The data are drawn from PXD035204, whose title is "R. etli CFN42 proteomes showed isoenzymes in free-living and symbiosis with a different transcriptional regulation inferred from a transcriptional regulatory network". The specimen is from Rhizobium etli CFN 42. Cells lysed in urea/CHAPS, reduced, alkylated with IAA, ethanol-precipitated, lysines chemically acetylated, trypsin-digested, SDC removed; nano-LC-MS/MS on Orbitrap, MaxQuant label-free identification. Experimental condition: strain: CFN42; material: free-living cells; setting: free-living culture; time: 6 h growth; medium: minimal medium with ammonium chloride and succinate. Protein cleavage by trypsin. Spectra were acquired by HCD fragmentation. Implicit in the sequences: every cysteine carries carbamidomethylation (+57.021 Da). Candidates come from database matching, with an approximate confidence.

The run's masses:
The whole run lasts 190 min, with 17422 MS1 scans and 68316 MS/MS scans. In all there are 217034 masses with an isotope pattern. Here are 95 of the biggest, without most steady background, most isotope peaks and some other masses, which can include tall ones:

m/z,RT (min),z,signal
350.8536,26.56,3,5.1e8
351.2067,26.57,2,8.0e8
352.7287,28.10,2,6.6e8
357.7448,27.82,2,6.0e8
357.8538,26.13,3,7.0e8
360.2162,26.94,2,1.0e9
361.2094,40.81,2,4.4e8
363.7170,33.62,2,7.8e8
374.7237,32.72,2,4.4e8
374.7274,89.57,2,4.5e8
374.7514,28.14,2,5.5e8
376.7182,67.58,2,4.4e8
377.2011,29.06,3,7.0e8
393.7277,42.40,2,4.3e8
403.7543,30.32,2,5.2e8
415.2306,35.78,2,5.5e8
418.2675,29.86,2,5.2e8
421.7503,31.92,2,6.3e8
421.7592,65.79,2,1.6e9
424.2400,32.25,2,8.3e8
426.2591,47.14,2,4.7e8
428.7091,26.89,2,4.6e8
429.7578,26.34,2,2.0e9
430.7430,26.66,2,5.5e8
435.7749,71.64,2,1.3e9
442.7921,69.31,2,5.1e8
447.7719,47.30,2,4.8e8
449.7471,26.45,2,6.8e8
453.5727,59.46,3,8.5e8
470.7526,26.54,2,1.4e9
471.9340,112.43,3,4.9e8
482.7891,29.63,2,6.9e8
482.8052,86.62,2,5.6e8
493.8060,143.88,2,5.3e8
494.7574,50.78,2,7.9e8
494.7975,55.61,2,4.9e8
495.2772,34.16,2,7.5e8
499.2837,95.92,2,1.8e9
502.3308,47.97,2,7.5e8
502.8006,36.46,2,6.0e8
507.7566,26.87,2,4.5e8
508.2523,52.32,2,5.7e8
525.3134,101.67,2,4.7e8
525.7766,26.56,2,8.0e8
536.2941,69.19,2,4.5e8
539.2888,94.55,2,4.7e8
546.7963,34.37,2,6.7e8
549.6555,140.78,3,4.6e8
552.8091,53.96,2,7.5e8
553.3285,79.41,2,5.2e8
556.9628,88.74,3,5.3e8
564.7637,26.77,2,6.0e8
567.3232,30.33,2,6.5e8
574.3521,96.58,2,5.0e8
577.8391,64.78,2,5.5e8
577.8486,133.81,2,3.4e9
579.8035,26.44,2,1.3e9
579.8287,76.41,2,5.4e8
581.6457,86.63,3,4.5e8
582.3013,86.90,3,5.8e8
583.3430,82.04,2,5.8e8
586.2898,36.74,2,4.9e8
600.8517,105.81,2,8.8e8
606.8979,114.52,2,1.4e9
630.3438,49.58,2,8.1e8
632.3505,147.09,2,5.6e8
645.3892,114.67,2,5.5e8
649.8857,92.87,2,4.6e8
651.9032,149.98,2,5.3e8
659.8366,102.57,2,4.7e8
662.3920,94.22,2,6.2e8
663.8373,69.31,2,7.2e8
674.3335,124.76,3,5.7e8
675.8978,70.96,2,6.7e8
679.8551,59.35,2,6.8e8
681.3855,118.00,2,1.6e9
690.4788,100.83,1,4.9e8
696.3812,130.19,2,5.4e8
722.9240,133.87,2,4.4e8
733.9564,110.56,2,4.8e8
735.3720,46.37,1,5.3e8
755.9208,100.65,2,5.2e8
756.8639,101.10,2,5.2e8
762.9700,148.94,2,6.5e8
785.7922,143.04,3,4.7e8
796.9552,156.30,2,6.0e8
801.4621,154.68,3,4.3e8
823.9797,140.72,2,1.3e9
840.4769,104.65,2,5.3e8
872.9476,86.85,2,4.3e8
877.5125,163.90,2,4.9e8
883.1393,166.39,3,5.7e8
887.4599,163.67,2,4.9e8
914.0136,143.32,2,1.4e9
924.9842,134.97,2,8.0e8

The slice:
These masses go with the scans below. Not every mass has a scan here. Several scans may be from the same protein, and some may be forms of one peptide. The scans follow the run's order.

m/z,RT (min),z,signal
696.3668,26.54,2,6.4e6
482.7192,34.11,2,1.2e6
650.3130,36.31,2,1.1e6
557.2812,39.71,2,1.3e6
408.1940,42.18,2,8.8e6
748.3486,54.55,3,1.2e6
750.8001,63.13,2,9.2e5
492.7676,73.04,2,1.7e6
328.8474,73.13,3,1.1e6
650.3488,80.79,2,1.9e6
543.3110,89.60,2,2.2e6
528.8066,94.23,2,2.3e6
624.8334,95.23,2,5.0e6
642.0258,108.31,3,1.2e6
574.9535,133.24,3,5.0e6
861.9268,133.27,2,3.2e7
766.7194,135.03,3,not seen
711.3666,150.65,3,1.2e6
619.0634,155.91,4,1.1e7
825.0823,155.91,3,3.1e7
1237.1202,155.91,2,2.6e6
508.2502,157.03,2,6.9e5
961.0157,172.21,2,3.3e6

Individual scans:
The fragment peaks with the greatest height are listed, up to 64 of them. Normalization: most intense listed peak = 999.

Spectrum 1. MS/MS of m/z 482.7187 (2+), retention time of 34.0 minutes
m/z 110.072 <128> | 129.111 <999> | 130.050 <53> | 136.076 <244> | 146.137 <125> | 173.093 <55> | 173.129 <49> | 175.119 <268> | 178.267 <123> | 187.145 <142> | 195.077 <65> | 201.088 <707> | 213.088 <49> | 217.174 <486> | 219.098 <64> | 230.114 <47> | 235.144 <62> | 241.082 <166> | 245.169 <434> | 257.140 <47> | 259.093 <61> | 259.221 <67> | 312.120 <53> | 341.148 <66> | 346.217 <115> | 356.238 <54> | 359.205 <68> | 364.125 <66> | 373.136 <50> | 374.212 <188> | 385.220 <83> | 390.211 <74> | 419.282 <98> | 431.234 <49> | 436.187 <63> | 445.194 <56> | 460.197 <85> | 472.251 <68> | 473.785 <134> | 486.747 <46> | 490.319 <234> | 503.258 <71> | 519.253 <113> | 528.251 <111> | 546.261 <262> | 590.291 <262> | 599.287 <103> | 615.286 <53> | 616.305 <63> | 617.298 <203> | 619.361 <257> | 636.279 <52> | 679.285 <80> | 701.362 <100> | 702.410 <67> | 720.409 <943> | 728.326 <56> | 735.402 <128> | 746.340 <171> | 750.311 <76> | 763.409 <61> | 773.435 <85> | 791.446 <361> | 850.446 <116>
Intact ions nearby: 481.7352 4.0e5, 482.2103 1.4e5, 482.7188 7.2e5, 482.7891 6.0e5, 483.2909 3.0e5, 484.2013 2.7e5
Candidate: AENEESQR via the M+2 peak 0.40; another sequence or form 0.60
Matched peaks:
173.09	a2+
175.12	y1+
201.09	b2+
390.21	y3+
519.25	y4+

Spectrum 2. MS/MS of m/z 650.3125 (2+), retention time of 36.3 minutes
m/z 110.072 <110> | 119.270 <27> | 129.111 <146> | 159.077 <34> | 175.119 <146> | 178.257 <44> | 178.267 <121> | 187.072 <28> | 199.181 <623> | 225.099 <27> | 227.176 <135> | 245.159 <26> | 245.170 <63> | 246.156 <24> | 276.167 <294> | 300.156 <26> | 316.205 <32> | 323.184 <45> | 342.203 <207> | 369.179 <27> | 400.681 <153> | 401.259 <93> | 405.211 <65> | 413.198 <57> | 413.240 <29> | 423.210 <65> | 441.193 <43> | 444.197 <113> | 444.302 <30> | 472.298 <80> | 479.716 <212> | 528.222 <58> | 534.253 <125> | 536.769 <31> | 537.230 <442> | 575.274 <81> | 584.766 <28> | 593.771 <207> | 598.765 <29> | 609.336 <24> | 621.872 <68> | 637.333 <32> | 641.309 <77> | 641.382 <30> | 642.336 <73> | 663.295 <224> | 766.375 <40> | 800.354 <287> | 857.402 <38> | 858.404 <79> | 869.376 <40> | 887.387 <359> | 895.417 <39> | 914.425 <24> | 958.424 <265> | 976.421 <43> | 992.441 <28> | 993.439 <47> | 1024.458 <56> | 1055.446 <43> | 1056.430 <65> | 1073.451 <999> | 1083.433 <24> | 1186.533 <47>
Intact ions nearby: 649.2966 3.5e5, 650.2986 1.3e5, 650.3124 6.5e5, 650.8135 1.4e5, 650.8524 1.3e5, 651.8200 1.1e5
Candidate: LIDASHEEETR 0.99
Matched peaks:
110.07	imm(H)
159.08	AS internal
175.12	y1+
187.07	DA internal
199.18	a2+
225.10	SH internal
227.18	b2+
276.17	y2+
300.16	IDA internal
342.20	b3+
400.68	y6++
405.21	y3+
413.24	b4+
444.20	y7++
479.72	y8++
528.22	y9-H2O++
534.25	y4+
537.23	y9++
584.77	y10-H2O++
593.77	y10++
609.34	a6+
637.33	b6+
641.31	prec-H2O++
663.30	y5+
766.38	b7+
800.35	y6+
869.38	y7-H2O+
887.39	y7+
895.42	b8+
958.42	y8+
1024.46	b9+
1055.45	y9-H2O+
1056.43	y9-NH3+
1073.45	y9+
1186.53	y10+

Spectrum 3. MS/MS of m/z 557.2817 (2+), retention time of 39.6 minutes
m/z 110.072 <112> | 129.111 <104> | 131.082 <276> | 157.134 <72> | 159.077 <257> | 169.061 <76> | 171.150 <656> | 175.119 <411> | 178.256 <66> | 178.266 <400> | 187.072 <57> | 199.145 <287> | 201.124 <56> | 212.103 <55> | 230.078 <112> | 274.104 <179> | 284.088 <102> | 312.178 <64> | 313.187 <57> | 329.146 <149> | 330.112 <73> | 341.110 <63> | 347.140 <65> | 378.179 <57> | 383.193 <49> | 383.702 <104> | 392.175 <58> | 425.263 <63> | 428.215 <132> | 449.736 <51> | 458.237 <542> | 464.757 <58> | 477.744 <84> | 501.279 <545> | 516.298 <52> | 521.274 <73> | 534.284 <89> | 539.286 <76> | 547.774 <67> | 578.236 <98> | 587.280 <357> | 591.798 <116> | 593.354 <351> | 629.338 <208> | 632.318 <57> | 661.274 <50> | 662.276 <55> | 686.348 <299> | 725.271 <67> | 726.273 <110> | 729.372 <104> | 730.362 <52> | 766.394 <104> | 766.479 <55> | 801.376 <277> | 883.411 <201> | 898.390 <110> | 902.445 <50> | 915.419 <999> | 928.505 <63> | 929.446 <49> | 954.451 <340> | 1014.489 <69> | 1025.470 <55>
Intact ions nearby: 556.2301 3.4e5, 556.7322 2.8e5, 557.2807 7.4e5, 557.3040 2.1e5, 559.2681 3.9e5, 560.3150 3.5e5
Candidate: VVNDVEPADR 0.99
Matched peaks:
171.15	a2+
175.12	y1+
187.07	AD internal
199.15	b2+
230.08	ND internal
313.19	b3+
329.15	VND internal
428.22	b4+
458.24	y4+
587.28	y5+
686.35	y6+
801.38	y7+
898.39	y8-NH3+
915.42	y8+
1014.49	y9+
Likely also present: TGDIM(ox)ADGCR, 2+, precursor 556.23. Ions: b2+ 159.08, b3+ 274.10, y3+ 392.18, y5+ 578.24, y6+ 725.27

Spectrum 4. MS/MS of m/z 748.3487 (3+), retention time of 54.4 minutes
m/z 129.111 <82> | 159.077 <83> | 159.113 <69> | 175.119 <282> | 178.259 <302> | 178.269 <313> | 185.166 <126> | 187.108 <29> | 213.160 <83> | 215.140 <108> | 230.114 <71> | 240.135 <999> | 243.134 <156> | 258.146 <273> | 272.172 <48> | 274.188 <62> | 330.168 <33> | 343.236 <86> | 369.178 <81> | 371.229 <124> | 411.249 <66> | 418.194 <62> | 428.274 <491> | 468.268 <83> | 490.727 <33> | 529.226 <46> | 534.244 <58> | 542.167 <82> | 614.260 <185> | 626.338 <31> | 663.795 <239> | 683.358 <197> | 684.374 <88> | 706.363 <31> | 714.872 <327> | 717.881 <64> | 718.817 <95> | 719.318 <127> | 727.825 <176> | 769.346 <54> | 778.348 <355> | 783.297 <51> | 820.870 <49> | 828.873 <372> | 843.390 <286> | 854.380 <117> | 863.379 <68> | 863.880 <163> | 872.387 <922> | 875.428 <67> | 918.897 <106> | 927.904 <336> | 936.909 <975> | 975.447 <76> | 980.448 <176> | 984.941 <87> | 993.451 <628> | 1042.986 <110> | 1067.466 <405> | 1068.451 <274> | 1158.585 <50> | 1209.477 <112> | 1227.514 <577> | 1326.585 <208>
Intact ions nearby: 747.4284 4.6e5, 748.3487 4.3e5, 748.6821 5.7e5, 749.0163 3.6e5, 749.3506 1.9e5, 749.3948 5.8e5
Candidate: ASVLESTTQVCSHCGGTGHVR 0.99
Matched peaks:
159.08	b2+
159.11	SV-CO internal
175.12	y1+
185.17	VL-CO internal
187.11	SV internal
213.16	VL internal
215.14	LE-CO internal
230.11	TQ internal
240.14	b3-H2O+
243.13	LE internal
258.15	b3+
274.19	y2+
330.17	LES internal
343.24	a4+
371.23	b4+
411.25	y3+
418.19	STTQ internal
468.27	y4+
490.73	y9++
534.24	y10++
614.26	y11++
626.34	y6+
663.80	y12++
683.36	y7+
718.82	y13-H2O++
719.32	y13-NH3++
727.83	y13++
769.35	y14-H2O++
778.35	y14++
828.87	y15++
843.39	y8+
863.38	y16-H2O++
863.88	y16-NH3++
872.39	y16++
927.90	y17-H2O++
936.91	y17++
980.45	y9+
984.94	y18-NH3++
993.45	y18++
1042.99	y19++
1227.51	y11+
1326.59	y12+

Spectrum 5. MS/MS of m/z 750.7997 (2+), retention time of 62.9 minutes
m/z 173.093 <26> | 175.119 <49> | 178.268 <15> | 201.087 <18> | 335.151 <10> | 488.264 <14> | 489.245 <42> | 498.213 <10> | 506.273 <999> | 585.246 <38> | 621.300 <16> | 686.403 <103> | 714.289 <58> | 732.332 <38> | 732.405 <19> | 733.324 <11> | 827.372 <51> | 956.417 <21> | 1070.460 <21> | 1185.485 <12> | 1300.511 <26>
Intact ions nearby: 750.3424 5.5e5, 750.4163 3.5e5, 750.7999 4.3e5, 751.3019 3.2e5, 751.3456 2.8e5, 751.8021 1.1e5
Candidate: AEDDNEIESYCR 0.99
Matched peaks:
173.09	a2+
175.12	y1+
201.09	b2+
335.15	y2+
498.21	y3+
585.25	y4+
714.29	y5+
827.37	y6+
956.42	y7+
1070.46	y8+
1185.49	y9+
1300.51	y10+

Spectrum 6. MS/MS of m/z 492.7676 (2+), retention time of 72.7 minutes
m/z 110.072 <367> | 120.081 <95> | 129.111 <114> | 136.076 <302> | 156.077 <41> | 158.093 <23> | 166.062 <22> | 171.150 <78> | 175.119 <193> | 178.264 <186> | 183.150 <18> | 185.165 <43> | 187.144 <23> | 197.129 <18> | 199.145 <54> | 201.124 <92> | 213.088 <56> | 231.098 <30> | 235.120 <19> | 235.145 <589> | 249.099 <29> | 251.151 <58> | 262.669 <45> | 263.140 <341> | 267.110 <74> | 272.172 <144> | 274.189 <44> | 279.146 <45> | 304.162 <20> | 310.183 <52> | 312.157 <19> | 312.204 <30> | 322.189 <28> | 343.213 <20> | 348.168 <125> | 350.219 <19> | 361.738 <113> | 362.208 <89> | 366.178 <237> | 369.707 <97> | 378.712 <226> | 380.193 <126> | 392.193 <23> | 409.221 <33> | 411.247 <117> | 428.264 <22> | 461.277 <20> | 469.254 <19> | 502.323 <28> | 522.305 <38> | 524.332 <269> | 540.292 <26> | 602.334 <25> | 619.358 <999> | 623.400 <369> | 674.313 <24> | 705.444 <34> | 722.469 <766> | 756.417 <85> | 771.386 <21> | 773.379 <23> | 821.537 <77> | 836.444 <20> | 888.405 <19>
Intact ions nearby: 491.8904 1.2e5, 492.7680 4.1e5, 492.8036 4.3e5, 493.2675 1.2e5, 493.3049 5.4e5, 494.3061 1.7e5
Candidate: DIHPIFSR 0.98
Matched peaks:
110.07	imm(H)
120.08	imm(F)
158.09	y1-NH3+
175.12	y1+
201.12	a2+
310.18	y5++
348.17	b3-H2O+
366.18	b3+
369.71	y6-H2O++
378.71	y6++
392.19	y3-NH3+
409.22	y3+
522.31	y4+
602.33	y5-NH3+
619.36	y5+
756.42	y6+
Likely also present: YVVVIHVR, 2+, precursor 492.80. Ions: b2+ 263.14, y2+ 274.19, b3+ 362.21, y3+ 411.25, b4+ 461.28, y4+ 524.33, y5+ 623.40, y6+ 722.47, y7+ 821.54

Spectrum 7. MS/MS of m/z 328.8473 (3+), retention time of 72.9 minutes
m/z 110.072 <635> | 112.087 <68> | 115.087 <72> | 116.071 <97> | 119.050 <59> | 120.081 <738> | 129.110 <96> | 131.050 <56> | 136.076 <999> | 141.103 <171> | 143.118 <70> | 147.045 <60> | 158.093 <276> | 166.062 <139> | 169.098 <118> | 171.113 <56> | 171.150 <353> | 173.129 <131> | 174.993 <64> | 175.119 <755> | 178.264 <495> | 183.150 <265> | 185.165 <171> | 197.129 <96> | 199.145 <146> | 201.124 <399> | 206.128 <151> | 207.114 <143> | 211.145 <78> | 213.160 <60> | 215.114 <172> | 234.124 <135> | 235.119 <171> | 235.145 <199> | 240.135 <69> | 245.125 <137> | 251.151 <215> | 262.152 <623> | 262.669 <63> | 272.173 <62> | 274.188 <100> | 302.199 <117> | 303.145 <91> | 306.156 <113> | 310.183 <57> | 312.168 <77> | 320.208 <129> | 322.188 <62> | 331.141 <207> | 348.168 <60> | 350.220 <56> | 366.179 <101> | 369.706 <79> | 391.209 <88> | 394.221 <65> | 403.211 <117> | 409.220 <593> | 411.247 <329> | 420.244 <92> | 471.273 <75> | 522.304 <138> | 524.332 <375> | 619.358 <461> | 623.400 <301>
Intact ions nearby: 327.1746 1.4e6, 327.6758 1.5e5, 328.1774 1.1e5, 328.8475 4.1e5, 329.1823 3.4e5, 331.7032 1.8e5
Same neutral mass as scan 6, in a different charge state and at about the same time. The peaks in common include that scan's b3+, y1+, y3+, y4+, y5+ and y5++.
Candidate: DIHPIFSR 0.99
Matched peaks:
110.07	imm(H)
112.09	imm(R-NH3)
120.08	imm(F)
158.09	y1-NH3+
175.12	y1+
183.15	PI-CO internal
201.12	a2+
211.15	PI internal
235.12	HP internal
245.13	y2-NH3+
251.15	IH internal
262.15	y2+
310.18	y5++
348.17	b3-H2O+
366.18	b3+
369.71	y6-H2O++
391.21	y3-H2O+
409.22	y3+
522.30	y4+
619.36	y5+

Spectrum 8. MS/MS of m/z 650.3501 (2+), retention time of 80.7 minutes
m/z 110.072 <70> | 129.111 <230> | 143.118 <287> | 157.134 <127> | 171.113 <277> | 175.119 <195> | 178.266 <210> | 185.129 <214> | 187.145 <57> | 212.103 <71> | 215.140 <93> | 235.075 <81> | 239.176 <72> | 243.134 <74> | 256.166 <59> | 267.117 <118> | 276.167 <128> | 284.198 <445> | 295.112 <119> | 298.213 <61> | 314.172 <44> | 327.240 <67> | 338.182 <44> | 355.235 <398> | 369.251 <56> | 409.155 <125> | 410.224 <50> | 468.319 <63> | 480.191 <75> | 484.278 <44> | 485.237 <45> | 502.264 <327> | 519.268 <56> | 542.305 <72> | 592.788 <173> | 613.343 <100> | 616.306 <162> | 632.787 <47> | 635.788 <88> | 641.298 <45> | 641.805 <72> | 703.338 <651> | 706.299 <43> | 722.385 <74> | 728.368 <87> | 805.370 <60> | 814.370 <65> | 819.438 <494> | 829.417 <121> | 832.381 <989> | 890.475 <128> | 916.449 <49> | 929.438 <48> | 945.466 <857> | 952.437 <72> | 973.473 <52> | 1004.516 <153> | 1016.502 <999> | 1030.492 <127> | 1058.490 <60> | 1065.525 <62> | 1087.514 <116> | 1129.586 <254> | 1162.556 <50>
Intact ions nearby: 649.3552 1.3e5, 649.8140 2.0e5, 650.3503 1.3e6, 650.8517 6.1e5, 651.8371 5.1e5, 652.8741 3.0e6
Candidate: AVIALESNPETR 0.99
Matched peaks:
143.12	a2+
157.13	IA-CO internal
171.11	b2+
175.12	y1+
185.13	IA internal
212.10	NP internal
215.14	LE-CO internal
243.13	LE internal
276.17	y2+
284.20	b3+
298.21	IAL internal
314.17	ALE internal
327.24	a4+
355.24	b4+
468.32	b5+
485.24	y4-NH3+
502.26	y4+
616.31	y5+
703.34	y6+
814.37	y7-H2O+
832.38	y7+
945.47	y8+
1016.50	y9+
1129.59	y10+

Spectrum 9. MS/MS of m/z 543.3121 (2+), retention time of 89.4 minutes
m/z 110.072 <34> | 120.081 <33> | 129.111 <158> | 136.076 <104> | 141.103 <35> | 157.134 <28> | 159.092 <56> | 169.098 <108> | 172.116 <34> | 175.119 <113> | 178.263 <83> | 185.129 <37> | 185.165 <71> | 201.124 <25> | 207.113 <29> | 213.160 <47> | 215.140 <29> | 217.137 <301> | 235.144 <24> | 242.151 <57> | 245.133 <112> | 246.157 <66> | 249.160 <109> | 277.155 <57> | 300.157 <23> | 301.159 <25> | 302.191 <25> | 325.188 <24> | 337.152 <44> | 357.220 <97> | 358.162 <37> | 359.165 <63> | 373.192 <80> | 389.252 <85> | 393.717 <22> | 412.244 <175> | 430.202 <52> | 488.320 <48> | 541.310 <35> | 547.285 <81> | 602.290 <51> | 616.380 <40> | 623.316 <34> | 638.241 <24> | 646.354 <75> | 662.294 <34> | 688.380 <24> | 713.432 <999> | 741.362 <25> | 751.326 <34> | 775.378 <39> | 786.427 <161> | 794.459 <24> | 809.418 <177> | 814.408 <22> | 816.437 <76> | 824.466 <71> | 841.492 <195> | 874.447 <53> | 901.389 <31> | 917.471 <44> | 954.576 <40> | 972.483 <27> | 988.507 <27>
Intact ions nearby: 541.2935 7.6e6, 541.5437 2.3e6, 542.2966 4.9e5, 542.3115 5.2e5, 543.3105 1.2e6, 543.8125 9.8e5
Candidate: MLQPQVTLR 0.99
Matched peaks:
175.12	y1+
201.12	VT internal
215.14	TL internal
217.14	a2+
242.15	LQ internal
245.13	b2+
325.19	PQV internal
357.22	y6++
373.19	b3+
389.25	y3+
412.24	y7-H2O++
488.32	y4+
616.38	y5+
713.43	y6+
824.47	y7-NH3+
841.49	y7+
954.58	y8+
Likely also present: LYYVSVDAR, 2+, precursor 543.29. Ions: y2+ 246.16, b2+ 277.16, y5+ 547.29, y6+ 646.35, y7+ 809.42, y8+ 972.48

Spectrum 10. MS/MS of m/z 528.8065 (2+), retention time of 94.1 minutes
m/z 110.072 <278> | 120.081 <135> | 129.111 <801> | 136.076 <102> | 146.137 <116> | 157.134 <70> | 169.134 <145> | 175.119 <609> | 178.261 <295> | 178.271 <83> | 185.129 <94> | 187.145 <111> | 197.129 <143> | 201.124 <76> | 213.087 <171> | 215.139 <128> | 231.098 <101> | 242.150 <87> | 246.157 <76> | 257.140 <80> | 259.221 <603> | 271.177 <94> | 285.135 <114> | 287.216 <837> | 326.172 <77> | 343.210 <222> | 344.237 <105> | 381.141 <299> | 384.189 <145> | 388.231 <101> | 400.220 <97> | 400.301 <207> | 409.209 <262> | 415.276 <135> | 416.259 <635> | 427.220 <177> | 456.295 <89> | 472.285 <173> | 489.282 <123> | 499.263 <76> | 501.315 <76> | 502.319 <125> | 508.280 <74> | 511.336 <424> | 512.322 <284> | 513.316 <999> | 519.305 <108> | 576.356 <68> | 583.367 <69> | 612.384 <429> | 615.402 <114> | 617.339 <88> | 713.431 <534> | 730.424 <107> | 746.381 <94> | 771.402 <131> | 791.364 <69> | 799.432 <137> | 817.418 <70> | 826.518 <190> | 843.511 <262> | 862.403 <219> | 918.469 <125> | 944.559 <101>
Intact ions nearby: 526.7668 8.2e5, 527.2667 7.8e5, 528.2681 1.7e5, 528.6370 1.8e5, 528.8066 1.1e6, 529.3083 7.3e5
Candidate: ETLTVGLPAR 0.99
Matched peaks:
175.12	y1+
213.09	b2-H2O+
231.10	b2+
246.16	y2+
326.17	b3-H2O+
343.21	y3+
427.22	b4-H2O+
456.30	y4+
513.32	y5+
612.38	y6+
713.43	y7+
826.52	y8+

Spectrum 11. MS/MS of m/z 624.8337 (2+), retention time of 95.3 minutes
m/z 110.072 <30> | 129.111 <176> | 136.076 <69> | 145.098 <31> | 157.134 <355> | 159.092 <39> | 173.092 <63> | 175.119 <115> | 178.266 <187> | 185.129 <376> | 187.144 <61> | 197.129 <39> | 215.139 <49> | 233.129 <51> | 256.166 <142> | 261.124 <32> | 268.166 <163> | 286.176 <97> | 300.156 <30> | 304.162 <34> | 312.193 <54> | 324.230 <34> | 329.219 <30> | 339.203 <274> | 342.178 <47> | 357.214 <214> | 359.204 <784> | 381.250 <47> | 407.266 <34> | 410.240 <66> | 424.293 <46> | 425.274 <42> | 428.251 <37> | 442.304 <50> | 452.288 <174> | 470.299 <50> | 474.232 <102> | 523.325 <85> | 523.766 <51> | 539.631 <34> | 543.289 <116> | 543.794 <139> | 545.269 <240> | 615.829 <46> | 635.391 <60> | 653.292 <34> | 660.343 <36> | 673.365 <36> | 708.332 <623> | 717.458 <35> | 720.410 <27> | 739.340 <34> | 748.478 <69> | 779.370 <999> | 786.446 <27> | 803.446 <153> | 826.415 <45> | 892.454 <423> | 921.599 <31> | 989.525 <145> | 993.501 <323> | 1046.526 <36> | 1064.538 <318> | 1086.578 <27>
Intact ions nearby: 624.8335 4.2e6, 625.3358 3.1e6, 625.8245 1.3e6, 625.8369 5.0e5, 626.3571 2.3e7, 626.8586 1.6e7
Candidate: ALATLAYADPSR 0.99
Matched peaks:
136.08	imm(Y)
145.10	AT-CO internal
157.13	a2+
173.09	AT internal
175.12	y1+
185.13	b2+
187.14	TL-CO internal
197.13	TL-H2O internal
215.14	TL internal
256.17	b3+
268.17	LAT-H2O internal
286.18	LAT internal
329.22	a4+
339.20	b4-H2O+
342.18	y3-NH3+
357.21	b4+
359.20	y3+
442.30	a5+
452.29	b5-H2O+
470.30	b5+
474.23	y4+
523.33	b6-H2O+
523.77	y10-H2O++
545.27	y5+
615.83	prec-H2O++
708.33	y6+
779.37	y7+
892.45	y8+
993.50	y9+
1046.53	y10-H2O+
1064.54	y10+

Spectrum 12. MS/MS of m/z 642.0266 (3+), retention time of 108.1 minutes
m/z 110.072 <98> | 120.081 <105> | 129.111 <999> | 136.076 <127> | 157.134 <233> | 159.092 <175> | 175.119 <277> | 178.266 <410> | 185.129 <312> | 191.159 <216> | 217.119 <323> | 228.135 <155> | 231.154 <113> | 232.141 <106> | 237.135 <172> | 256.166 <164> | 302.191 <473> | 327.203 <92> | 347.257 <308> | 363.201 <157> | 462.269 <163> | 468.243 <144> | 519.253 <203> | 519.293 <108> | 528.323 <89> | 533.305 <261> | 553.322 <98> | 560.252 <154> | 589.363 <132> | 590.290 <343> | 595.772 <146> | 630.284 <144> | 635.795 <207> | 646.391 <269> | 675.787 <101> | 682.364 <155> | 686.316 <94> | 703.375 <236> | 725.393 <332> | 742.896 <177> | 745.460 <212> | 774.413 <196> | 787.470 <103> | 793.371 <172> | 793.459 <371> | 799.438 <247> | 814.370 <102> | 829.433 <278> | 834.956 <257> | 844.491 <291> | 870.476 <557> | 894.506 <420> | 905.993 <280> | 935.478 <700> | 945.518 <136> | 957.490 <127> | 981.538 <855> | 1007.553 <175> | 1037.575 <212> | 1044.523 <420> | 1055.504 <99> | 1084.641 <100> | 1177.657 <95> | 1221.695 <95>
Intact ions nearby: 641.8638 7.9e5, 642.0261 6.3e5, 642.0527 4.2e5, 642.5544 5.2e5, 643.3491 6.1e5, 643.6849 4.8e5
Candidate: LAAALERPSQIAIAASEGR 0.99
Matched peaks:
157.13	a2+
175.12	y1+
185.13	b2+
232.14	y2+
256.17	b3+
327.20	b4+
519.25	y5+
519.29	b10++
590.29	y6+
703.38	y7+
742.90	y14++
774.41	y8+
799.44	y15++
834.96	y16++
870.48	y17++
905.99	y18++
1037.58	b10+
1221.70	b12+
Likely also present: VHNSGHWTEAACAVSQFEQHIR, 4+, precursor 641.80. Ions: b2+ 237.14, y4+ 553.32, y5+ 682.36, y6+ 829.43, y7+ 957.49, y8+ 1044.52

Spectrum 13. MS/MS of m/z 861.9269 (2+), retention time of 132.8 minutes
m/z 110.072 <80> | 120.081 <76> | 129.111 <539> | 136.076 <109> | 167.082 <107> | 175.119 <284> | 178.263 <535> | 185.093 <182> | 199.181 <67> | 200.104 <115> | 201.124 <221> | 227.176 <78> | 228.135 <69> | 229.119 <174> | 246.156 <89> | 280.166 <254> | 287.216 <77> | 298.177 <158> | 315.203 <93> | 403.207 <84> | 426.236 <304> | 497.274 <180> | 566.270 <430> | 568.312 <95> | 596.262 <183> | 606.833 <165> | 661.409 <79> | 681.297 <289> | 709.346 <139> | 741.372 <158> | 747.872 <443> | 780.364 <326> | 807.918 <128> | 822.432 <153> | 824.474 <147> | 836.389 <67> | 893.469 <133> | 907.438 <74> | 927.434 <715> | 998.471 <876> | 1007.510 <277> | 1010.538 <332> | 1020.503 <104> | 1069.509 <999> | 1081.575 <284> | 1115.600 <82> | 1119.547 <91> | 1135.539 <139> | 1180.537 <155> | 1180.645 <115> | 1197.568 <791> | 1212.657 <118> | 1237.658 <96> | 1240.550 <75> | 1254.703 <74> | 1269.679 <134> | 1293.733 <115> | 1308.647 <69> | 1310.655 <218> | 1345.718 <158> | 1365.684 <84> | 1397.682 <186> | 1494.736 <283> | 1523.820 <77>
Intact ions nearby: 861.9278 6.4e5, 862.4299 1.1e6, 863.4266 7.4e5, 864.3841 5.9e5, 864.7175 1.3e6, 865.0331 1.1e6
Candidate: VEPSLQAAFVDYGGNR 0.99
Matched peaks:
120.08	imm(F)
136.08	imm(Y)
167.08	PS-H2O internal
175.12	y1+
185.09	PS internal
200.10	QA internal
201.12	a2+
229.12	b2+
298.18	a3+
403.21	y4+
426.24	PSLQ internal
497.27	PSLQA internal
566.27	y5+
568.31	PSLQAA internal
681.30	y6+
747.87	y14++
780.36	y7+
927.43	y8+
998.47	y9+
1069.51	y10+
1180.54	y11-NH3+
1197.57	y11+
1310.66	y12+
1397.68	y13+
1494.74	y14+

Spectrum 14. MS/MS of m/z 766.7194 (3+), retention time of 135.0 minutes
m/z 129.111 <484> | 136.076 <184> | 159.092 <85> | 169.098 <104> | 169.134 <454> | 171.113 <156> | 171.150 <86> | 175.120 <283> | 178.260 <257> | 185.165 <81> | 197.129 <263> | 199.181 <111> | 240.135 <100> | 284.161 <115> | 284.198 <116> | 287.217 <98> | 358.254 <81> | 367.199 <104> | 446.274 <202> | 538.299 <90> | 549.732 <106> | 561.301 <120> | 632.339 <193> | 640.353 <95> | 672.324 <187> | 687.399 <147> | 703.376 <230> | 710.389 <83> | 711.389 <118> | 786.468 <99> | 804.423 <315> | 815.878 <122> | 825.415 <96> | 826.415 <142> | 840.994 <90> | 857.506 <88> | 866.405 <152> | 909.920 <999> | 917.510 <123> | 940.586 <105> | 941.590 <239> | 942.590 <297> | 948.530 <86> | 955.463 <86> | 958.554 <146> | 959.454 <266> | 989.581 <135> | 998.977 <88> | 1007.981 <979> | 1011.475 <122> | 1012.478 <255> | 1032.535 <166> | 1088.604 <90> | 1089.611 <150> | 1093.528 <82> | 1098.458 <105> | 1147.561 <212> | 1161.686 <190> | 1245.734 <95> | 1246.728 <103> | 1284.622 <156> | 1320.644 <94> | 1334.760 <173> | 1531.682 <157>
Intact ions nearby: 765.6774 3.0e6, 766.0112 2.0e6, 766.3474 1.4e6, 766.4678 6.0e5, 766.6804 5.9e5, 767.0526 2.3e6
Candidate: LGLPVSTVSCHDDLTAADLTGR 0.99
Matched peaks:
169.13	PV-CO internal
171.11	b2+
175.12	y1+
197.13	PV internal
284.16	PVS internal
284.20	b3+
446.27	y4+
561.30	y5+
632.34	y6+
672.32	y19+++
703.38	y7+
804.42	y8+
815.88	y15++
866.41	y16++
909.92	y17++
917.51	y9+
959.45	y18++
998.98	y19-H2O++
1007.98	y19++
1032.54	y10+
1147.56	y11+
1284.62	y12+
1531.68	y14+

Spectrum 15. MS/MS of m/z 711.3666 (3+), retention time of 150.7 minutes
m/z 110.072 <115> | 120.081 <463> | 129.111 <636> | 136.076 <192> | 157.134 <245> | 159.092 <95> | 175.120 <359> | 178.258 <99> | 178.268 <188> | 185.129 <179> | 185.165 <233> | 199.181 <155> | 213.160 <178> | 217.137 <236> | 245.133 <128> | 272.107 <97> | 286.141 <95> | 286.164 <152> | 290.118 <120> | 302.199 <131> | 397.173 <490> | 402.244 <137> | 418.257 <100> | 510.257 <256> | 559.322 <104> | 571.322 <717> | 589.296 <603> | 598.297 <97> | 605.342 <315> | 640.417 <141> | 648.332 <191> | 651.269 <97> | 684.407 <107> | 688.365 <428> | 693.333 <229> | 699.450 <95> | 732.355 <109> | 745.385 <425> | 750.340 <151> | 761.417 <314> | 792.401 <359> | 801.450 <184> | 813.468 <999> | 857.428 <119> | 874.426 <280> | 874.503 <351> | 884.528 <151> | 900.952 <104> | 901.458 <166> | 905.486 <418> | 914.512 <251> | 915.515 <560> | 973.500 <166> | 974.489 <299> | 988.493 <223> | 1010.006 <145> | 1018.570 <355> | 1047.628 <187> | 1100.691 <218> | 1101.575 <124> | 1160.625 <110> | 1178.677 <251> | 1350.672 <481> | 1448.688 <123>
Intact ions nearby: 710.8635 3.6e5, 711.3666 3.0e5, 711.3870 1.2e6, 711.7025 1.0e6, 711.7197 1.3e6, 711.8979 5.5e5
Candidate: LAFAEIHPDYYQIPLADR 0.90
Matched peaks:
110.07	imm(H)
120.08	imm(F)
136.08	imm(Y)
157.13	a2+
175.12	y1+
185.13	b2+
286.16	y5++
571.32	y5+
684.41	y6+
792.40	y13-NH3++
900.95	y15++
901.46	y15++ iso1
974.49	y16++
1010.01	y17++
1350.67	y11+
1448.69	b12+

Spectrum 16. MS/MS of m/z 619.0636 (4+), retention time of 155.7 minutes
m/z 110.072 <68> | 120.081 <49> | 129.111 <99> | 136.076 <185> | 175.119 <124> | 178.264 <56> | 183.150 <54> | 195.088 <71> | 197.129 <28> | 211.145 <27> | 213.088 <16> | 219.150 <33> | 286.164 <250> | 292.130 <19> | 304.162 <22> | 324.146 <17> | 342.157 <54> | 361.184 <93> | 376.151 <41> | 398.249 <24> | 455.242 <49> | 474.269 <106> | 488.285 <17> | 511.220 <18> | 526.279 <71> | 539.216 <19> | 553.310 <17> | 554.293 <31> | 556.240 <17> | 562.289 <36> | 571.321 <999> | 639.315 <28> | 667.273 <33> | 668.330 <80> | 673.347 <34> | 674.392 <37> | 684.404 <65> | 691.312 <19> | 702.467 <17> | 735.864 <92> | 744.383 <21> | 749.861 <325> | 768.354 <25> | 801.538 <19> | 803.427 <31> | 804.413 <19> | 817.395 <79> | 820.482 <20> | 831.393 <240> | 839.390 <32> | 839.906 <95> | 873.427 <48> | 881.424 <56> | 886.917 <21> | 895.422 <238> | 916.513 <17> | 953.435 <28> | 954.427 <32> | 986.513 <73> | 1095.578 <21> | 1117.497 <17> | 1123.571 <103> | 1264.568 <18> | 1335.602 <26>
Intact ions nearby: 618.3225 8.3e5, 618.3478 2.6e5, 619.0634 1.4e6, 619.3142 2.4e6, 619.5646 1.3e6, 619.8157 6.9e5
Against scan 15, this peptide measures about 341.15 Da heavier. Shared peaks include scan 15's y1+, y5+, y5++ and y6+. Shifted by that mass: scan 15's b2+ to 526.28 (b5+ here).
Candidate: HGFLAFAEIHPDYYQIPLADR 0.99
Matched peaks:
110.07	imm(H)
120.08	imm(F)
136.08	imm(Y)
175.12	y1+
183.15	IP-CO internal
195.09	b2+
211.15	IP internal
213.09	PD internal
286.16	y5++
292.13	YQ internal
324.15	b3-H2O+
342.16	b3+
361.18	y3+
376.15	PDY internal
455.24	b4+
474.27	y4+
526.28	b5+
539.22	PDYY internal
553.31	y5-H2O+
554.29	y5-NH3+
562.29	b10++
571.32	y5+
667.27	PDYYQ internal
668.33	b12++
673.35	b6+
684.40	y6+
744.38	b7+
749.86	b13++
831.39	b14++
873.43	b8+
886.92	b15-NH3++
895.42	b15++
986.51	b9+
1095.58	a10+
1123.57	b10+

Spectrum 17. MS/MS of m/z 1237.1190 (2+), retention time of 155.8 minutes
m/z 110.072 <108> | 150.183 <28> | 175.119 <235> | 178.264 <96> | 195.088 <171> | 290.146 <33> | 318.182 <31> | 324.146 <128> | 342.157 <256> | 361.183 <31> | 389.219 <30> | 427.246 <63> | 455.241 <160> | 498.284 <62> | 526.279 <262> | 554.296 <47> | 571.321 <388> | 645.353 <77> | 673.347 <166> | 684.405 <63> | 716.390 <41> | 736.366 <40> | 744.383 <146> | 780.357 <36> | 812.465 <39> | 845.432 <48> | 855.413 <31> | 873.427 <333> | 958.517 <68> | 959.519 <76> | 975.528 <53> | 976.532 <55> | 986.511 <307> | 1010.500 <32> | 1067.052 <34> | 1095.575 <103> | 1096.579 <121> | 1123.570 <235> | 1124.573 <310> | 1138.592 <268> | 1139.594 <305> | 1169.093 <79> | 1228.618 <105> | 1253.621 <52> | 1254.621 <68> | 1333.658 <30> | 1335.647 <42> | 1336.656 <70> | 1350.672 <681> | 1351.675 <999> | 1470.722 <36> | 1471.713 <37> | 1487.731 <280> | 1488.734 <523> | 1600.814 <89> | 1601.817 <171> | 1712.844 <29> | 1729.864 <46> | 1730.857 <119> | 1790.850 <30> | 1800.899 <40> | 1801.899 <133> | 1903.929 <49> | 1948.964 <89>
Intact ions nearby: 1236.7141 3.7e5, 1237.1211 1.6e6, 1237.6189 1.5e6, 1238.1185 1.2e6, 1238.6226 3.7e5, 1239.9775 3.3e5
Same neutral mass as scan 16, in a different charge state and at about the same time. Recurring here: scan 16's b7+, b8+, b9+, b10+, y1+, y3+, y5+ and y6+.
Candidate: HGFLAFAEIHPDYYQIPLADR 0.99
Matched peaks:
110.07	imm(H)
175.12	y1+
195.09	b2+
290.15	y2+
318.18	GFL internal
324.15	b3-H2O+
342.16	b3+
361.18	y3+
389.22	GFLA internal
427.25	a4+
455.24	b4+
498.28	a5+
526.28	b5+
554.30	y5-NH3+
571.32	y5+
645.35	a6+
673.35	b6+
684.41	y6+
716.39	a7+
744.38	b7+
780.36	PDYYQI internal
812.47	y7+
845.43	a8+
855.41	b8-H2O+
873.43	b8+
958.52	a9+
959.52	a9+ iso1
975.53	y8+
976.53	y8+ iso1
986.51	b9+
1095.58	a10+
1096.58	a10+ iso1
1123.57	b10+
1124.57	b10+ iso1
1138.59	y9+
1139.59	y9+ iso1
1228.62	prec-NH3++
1253.62	y10+
1254.62	y10+ iso1
1335.65	b12+
1350.67	y11+
1351.68	y11+ iso1
1487.73	y12+
1600.81	y13+
1712.84	y14-NH3+
1729.86	y14+
1800.90	y15+

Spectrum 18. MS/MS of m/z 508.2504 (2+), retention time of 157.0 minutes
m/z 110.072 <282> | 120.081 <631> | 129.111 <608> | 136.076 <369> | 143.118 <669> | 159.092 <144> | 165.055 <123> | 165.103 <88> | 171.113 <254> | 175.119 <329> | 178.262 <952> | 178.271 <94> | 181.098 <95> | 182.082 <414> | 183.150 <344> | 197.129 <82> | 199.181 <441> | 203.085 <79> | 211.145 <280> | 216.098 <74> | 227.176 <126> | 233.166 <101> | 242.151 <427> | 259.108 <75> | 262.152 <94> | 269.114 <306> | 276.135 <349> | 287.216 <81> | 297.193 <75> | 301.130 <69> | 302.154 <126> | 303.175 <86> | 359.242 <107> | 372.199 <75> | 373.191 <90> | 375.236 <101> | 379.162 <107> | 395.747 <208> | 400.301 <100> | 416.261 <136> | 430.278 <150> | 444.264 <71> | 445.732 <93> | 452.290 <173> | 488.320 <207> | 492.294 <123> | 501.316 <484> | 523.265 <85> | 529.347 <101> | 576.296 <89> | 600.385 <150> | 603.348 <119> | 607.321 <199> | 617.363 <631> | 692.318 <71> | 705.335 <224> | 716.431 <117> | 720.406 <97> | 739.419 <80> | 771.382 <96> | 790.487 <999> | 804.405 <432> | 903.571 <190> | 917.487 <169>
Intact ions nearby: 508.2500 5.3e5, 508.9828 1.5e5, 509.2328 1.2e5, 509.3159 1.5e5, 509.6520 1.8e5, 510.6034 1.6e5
Candidate: GIAMVFQSY 0.70; GLAMVFQSY 0.05; another sequence or form 0.25
The sequence fits with Ile and with Leu.
Matched peaks for the leading candidate:
120.08	imm(F)
136.08	imm(Y)
143.12	a2+
171.11	b2+
182.08	y1+
242.15	b3+
269.11	y2+
302.15	AMV internal
373.19	b4+
379.16	y3-H2O+

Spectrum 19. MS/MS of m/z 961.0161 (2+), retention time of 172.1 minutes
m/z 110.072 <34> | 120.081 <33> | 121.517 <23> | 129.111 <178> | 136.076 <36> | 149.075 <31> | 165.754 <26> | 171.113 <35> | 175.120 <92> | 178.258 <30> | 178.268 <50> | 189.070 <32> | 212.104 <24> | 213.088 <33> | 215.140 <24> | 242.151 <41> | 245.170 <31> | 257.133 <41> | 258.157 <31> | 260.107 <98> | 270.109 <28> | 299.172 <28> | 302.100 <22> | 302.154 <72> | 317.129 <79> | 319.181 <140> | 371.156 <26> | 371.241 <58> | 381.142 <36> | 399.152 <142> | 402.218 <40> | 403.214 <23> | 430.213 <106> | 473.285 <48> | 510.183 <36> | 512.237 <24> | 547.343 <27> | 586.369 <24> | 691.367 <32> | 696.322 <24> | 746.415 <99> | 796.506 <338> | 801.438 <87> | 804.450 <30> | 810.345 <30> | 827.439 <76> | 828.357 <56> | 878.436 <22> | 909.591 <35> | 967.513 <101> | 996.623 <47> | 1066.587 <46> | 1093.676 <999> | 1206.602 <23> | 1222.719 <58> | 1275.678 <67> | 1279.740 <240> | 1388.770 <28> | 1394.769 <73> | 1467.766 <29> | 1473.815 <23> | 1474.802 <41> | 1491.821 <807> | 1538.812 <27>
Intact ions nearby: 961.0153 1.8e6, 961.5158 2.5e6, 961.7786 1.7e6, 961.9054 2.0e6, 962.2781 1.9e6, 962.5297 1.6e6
Candidate: IGMQPDGEPSLPLLNALR 0.99
Matched peaks:
171.11	b2+
175.12	y1+
189.07	GM internal
213.09	PD internal
260.11	MQ internal
270.11	PDG internal
299.17	LNA internal
302.10	DGE internal
302.15	b3+
317.13	GMQ internal
371.16	GEPS internal
399.15	PDGE internal
402.22	a4+
430.21	b4+
473.29	y4+
547.34	y10++
586.37	y5+
746.42	y14++
796.51	y7+
801.44	y15-H2O++
810.35	b8-H2O+
828.36	b8+
909.59	y8+
996.62	y9+
1093.68	y10+
1222.72	y11+
1279.74	y12+
1394.77	y13+
1473.82	y14-H2O+
1474.80	y14-NH3+
1491.82	y14+

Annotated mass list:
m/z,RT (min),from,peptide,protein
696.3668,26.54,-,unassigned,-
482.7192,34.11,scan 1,AENEESQR via the M+2 peak (only a guess),"rne, if the peptide is right"
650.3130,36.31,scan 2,LIDASHEEETR,rne
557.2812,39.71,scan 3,VVNDVEPADR,"Probable sugar ABC transporter, ATP-binding protein (Q2K270)"
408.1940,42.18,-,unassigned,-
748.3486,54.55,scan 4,ASVLESTTQVCSHCGGTGHVR,rne
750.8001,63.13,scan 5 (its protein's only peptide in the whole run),AEDDNEIESYCR,"Probable transcriptional regulator protein, TetR family (Q2K198) (rests on one peptide)"
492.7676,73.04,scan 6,DIHPIFSR,rne
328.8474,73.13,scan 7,DIHPIFSR,rne
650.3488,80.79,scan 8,AVIALESNPETR,"Probable sugar ABC transporter, ATP-binding protein (Q2K270)"
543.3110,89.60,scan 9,MLQPQVTLR,rne
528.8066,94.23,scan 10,ETLTVGLPAR,"Probable sugar ABC transporter, ATP-binding protein (Q2K270)"
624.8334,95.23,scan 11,ALATLAYADPSR,Probable membrane-bound lytic murein transglycosylase protein (Q2K4B8)
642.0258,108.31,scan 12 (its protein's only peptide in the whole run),LAAALERPSQIAIAASEGR,mobA (rests on one peptide)
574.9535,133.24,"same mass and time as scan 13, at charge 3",VEPSLQAAFVDYGGNR,rne
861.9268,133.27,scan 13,VEPSLQAAFVDYGGNR,rne
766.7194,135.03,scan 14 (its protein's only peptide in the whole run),LGLPVSTVSCHDDLTAADLTGR,norQ (rests on one peptide)
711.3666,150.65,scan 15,LAFAEIHPDYYQIPLADR,rne
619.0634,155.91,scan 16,HGFLAFAEIHPDYYQIPLADR,rne
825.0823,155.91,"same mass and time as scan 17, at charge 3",HGFLAFAEIHPDYYQIPLADR,rne
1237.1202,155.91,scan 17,HGFLAFAEIHPDYYQIPLADR,rne
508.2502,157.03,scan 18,GIAMVFQSY (uncertain),"Probable sugar ABC transporter, ATP-binding protein (Q2K270), if the peptide is right"
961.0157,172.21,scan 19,IGMQPDGEPSLPLLNALR,Probable membrane-bound lytic murein transglycosylase protein (Q2K4B8)

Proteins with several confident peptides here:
- Scans 2, 4, 6, 7, 9, 13, 15, 16 and 17: 7 peptides of Ribonuclease E (rne, Q2K9P2). These scans cover residues 6-16, 50-86, 440-447, 457-465 and 573-593 of its 961 residues. Scan 1 may belong here too.
- Scans 3, 8 and 10: 3 peptides of Probable sugar ABC transporter, ATP-binding protein (RHE_PB00147, Q2K270). These scans cover residues 66-75, 254-265 and 338-347 of its 360 residues. Scan 18 may belong here too.
- Scans 11 and 19: 2 peptides of Probable membrane-bound lytic murein transglycosylase protein (RHE_CH03562, Q2K4B8). These scans cover residues 151-162 and 389-406 of its 407 residues.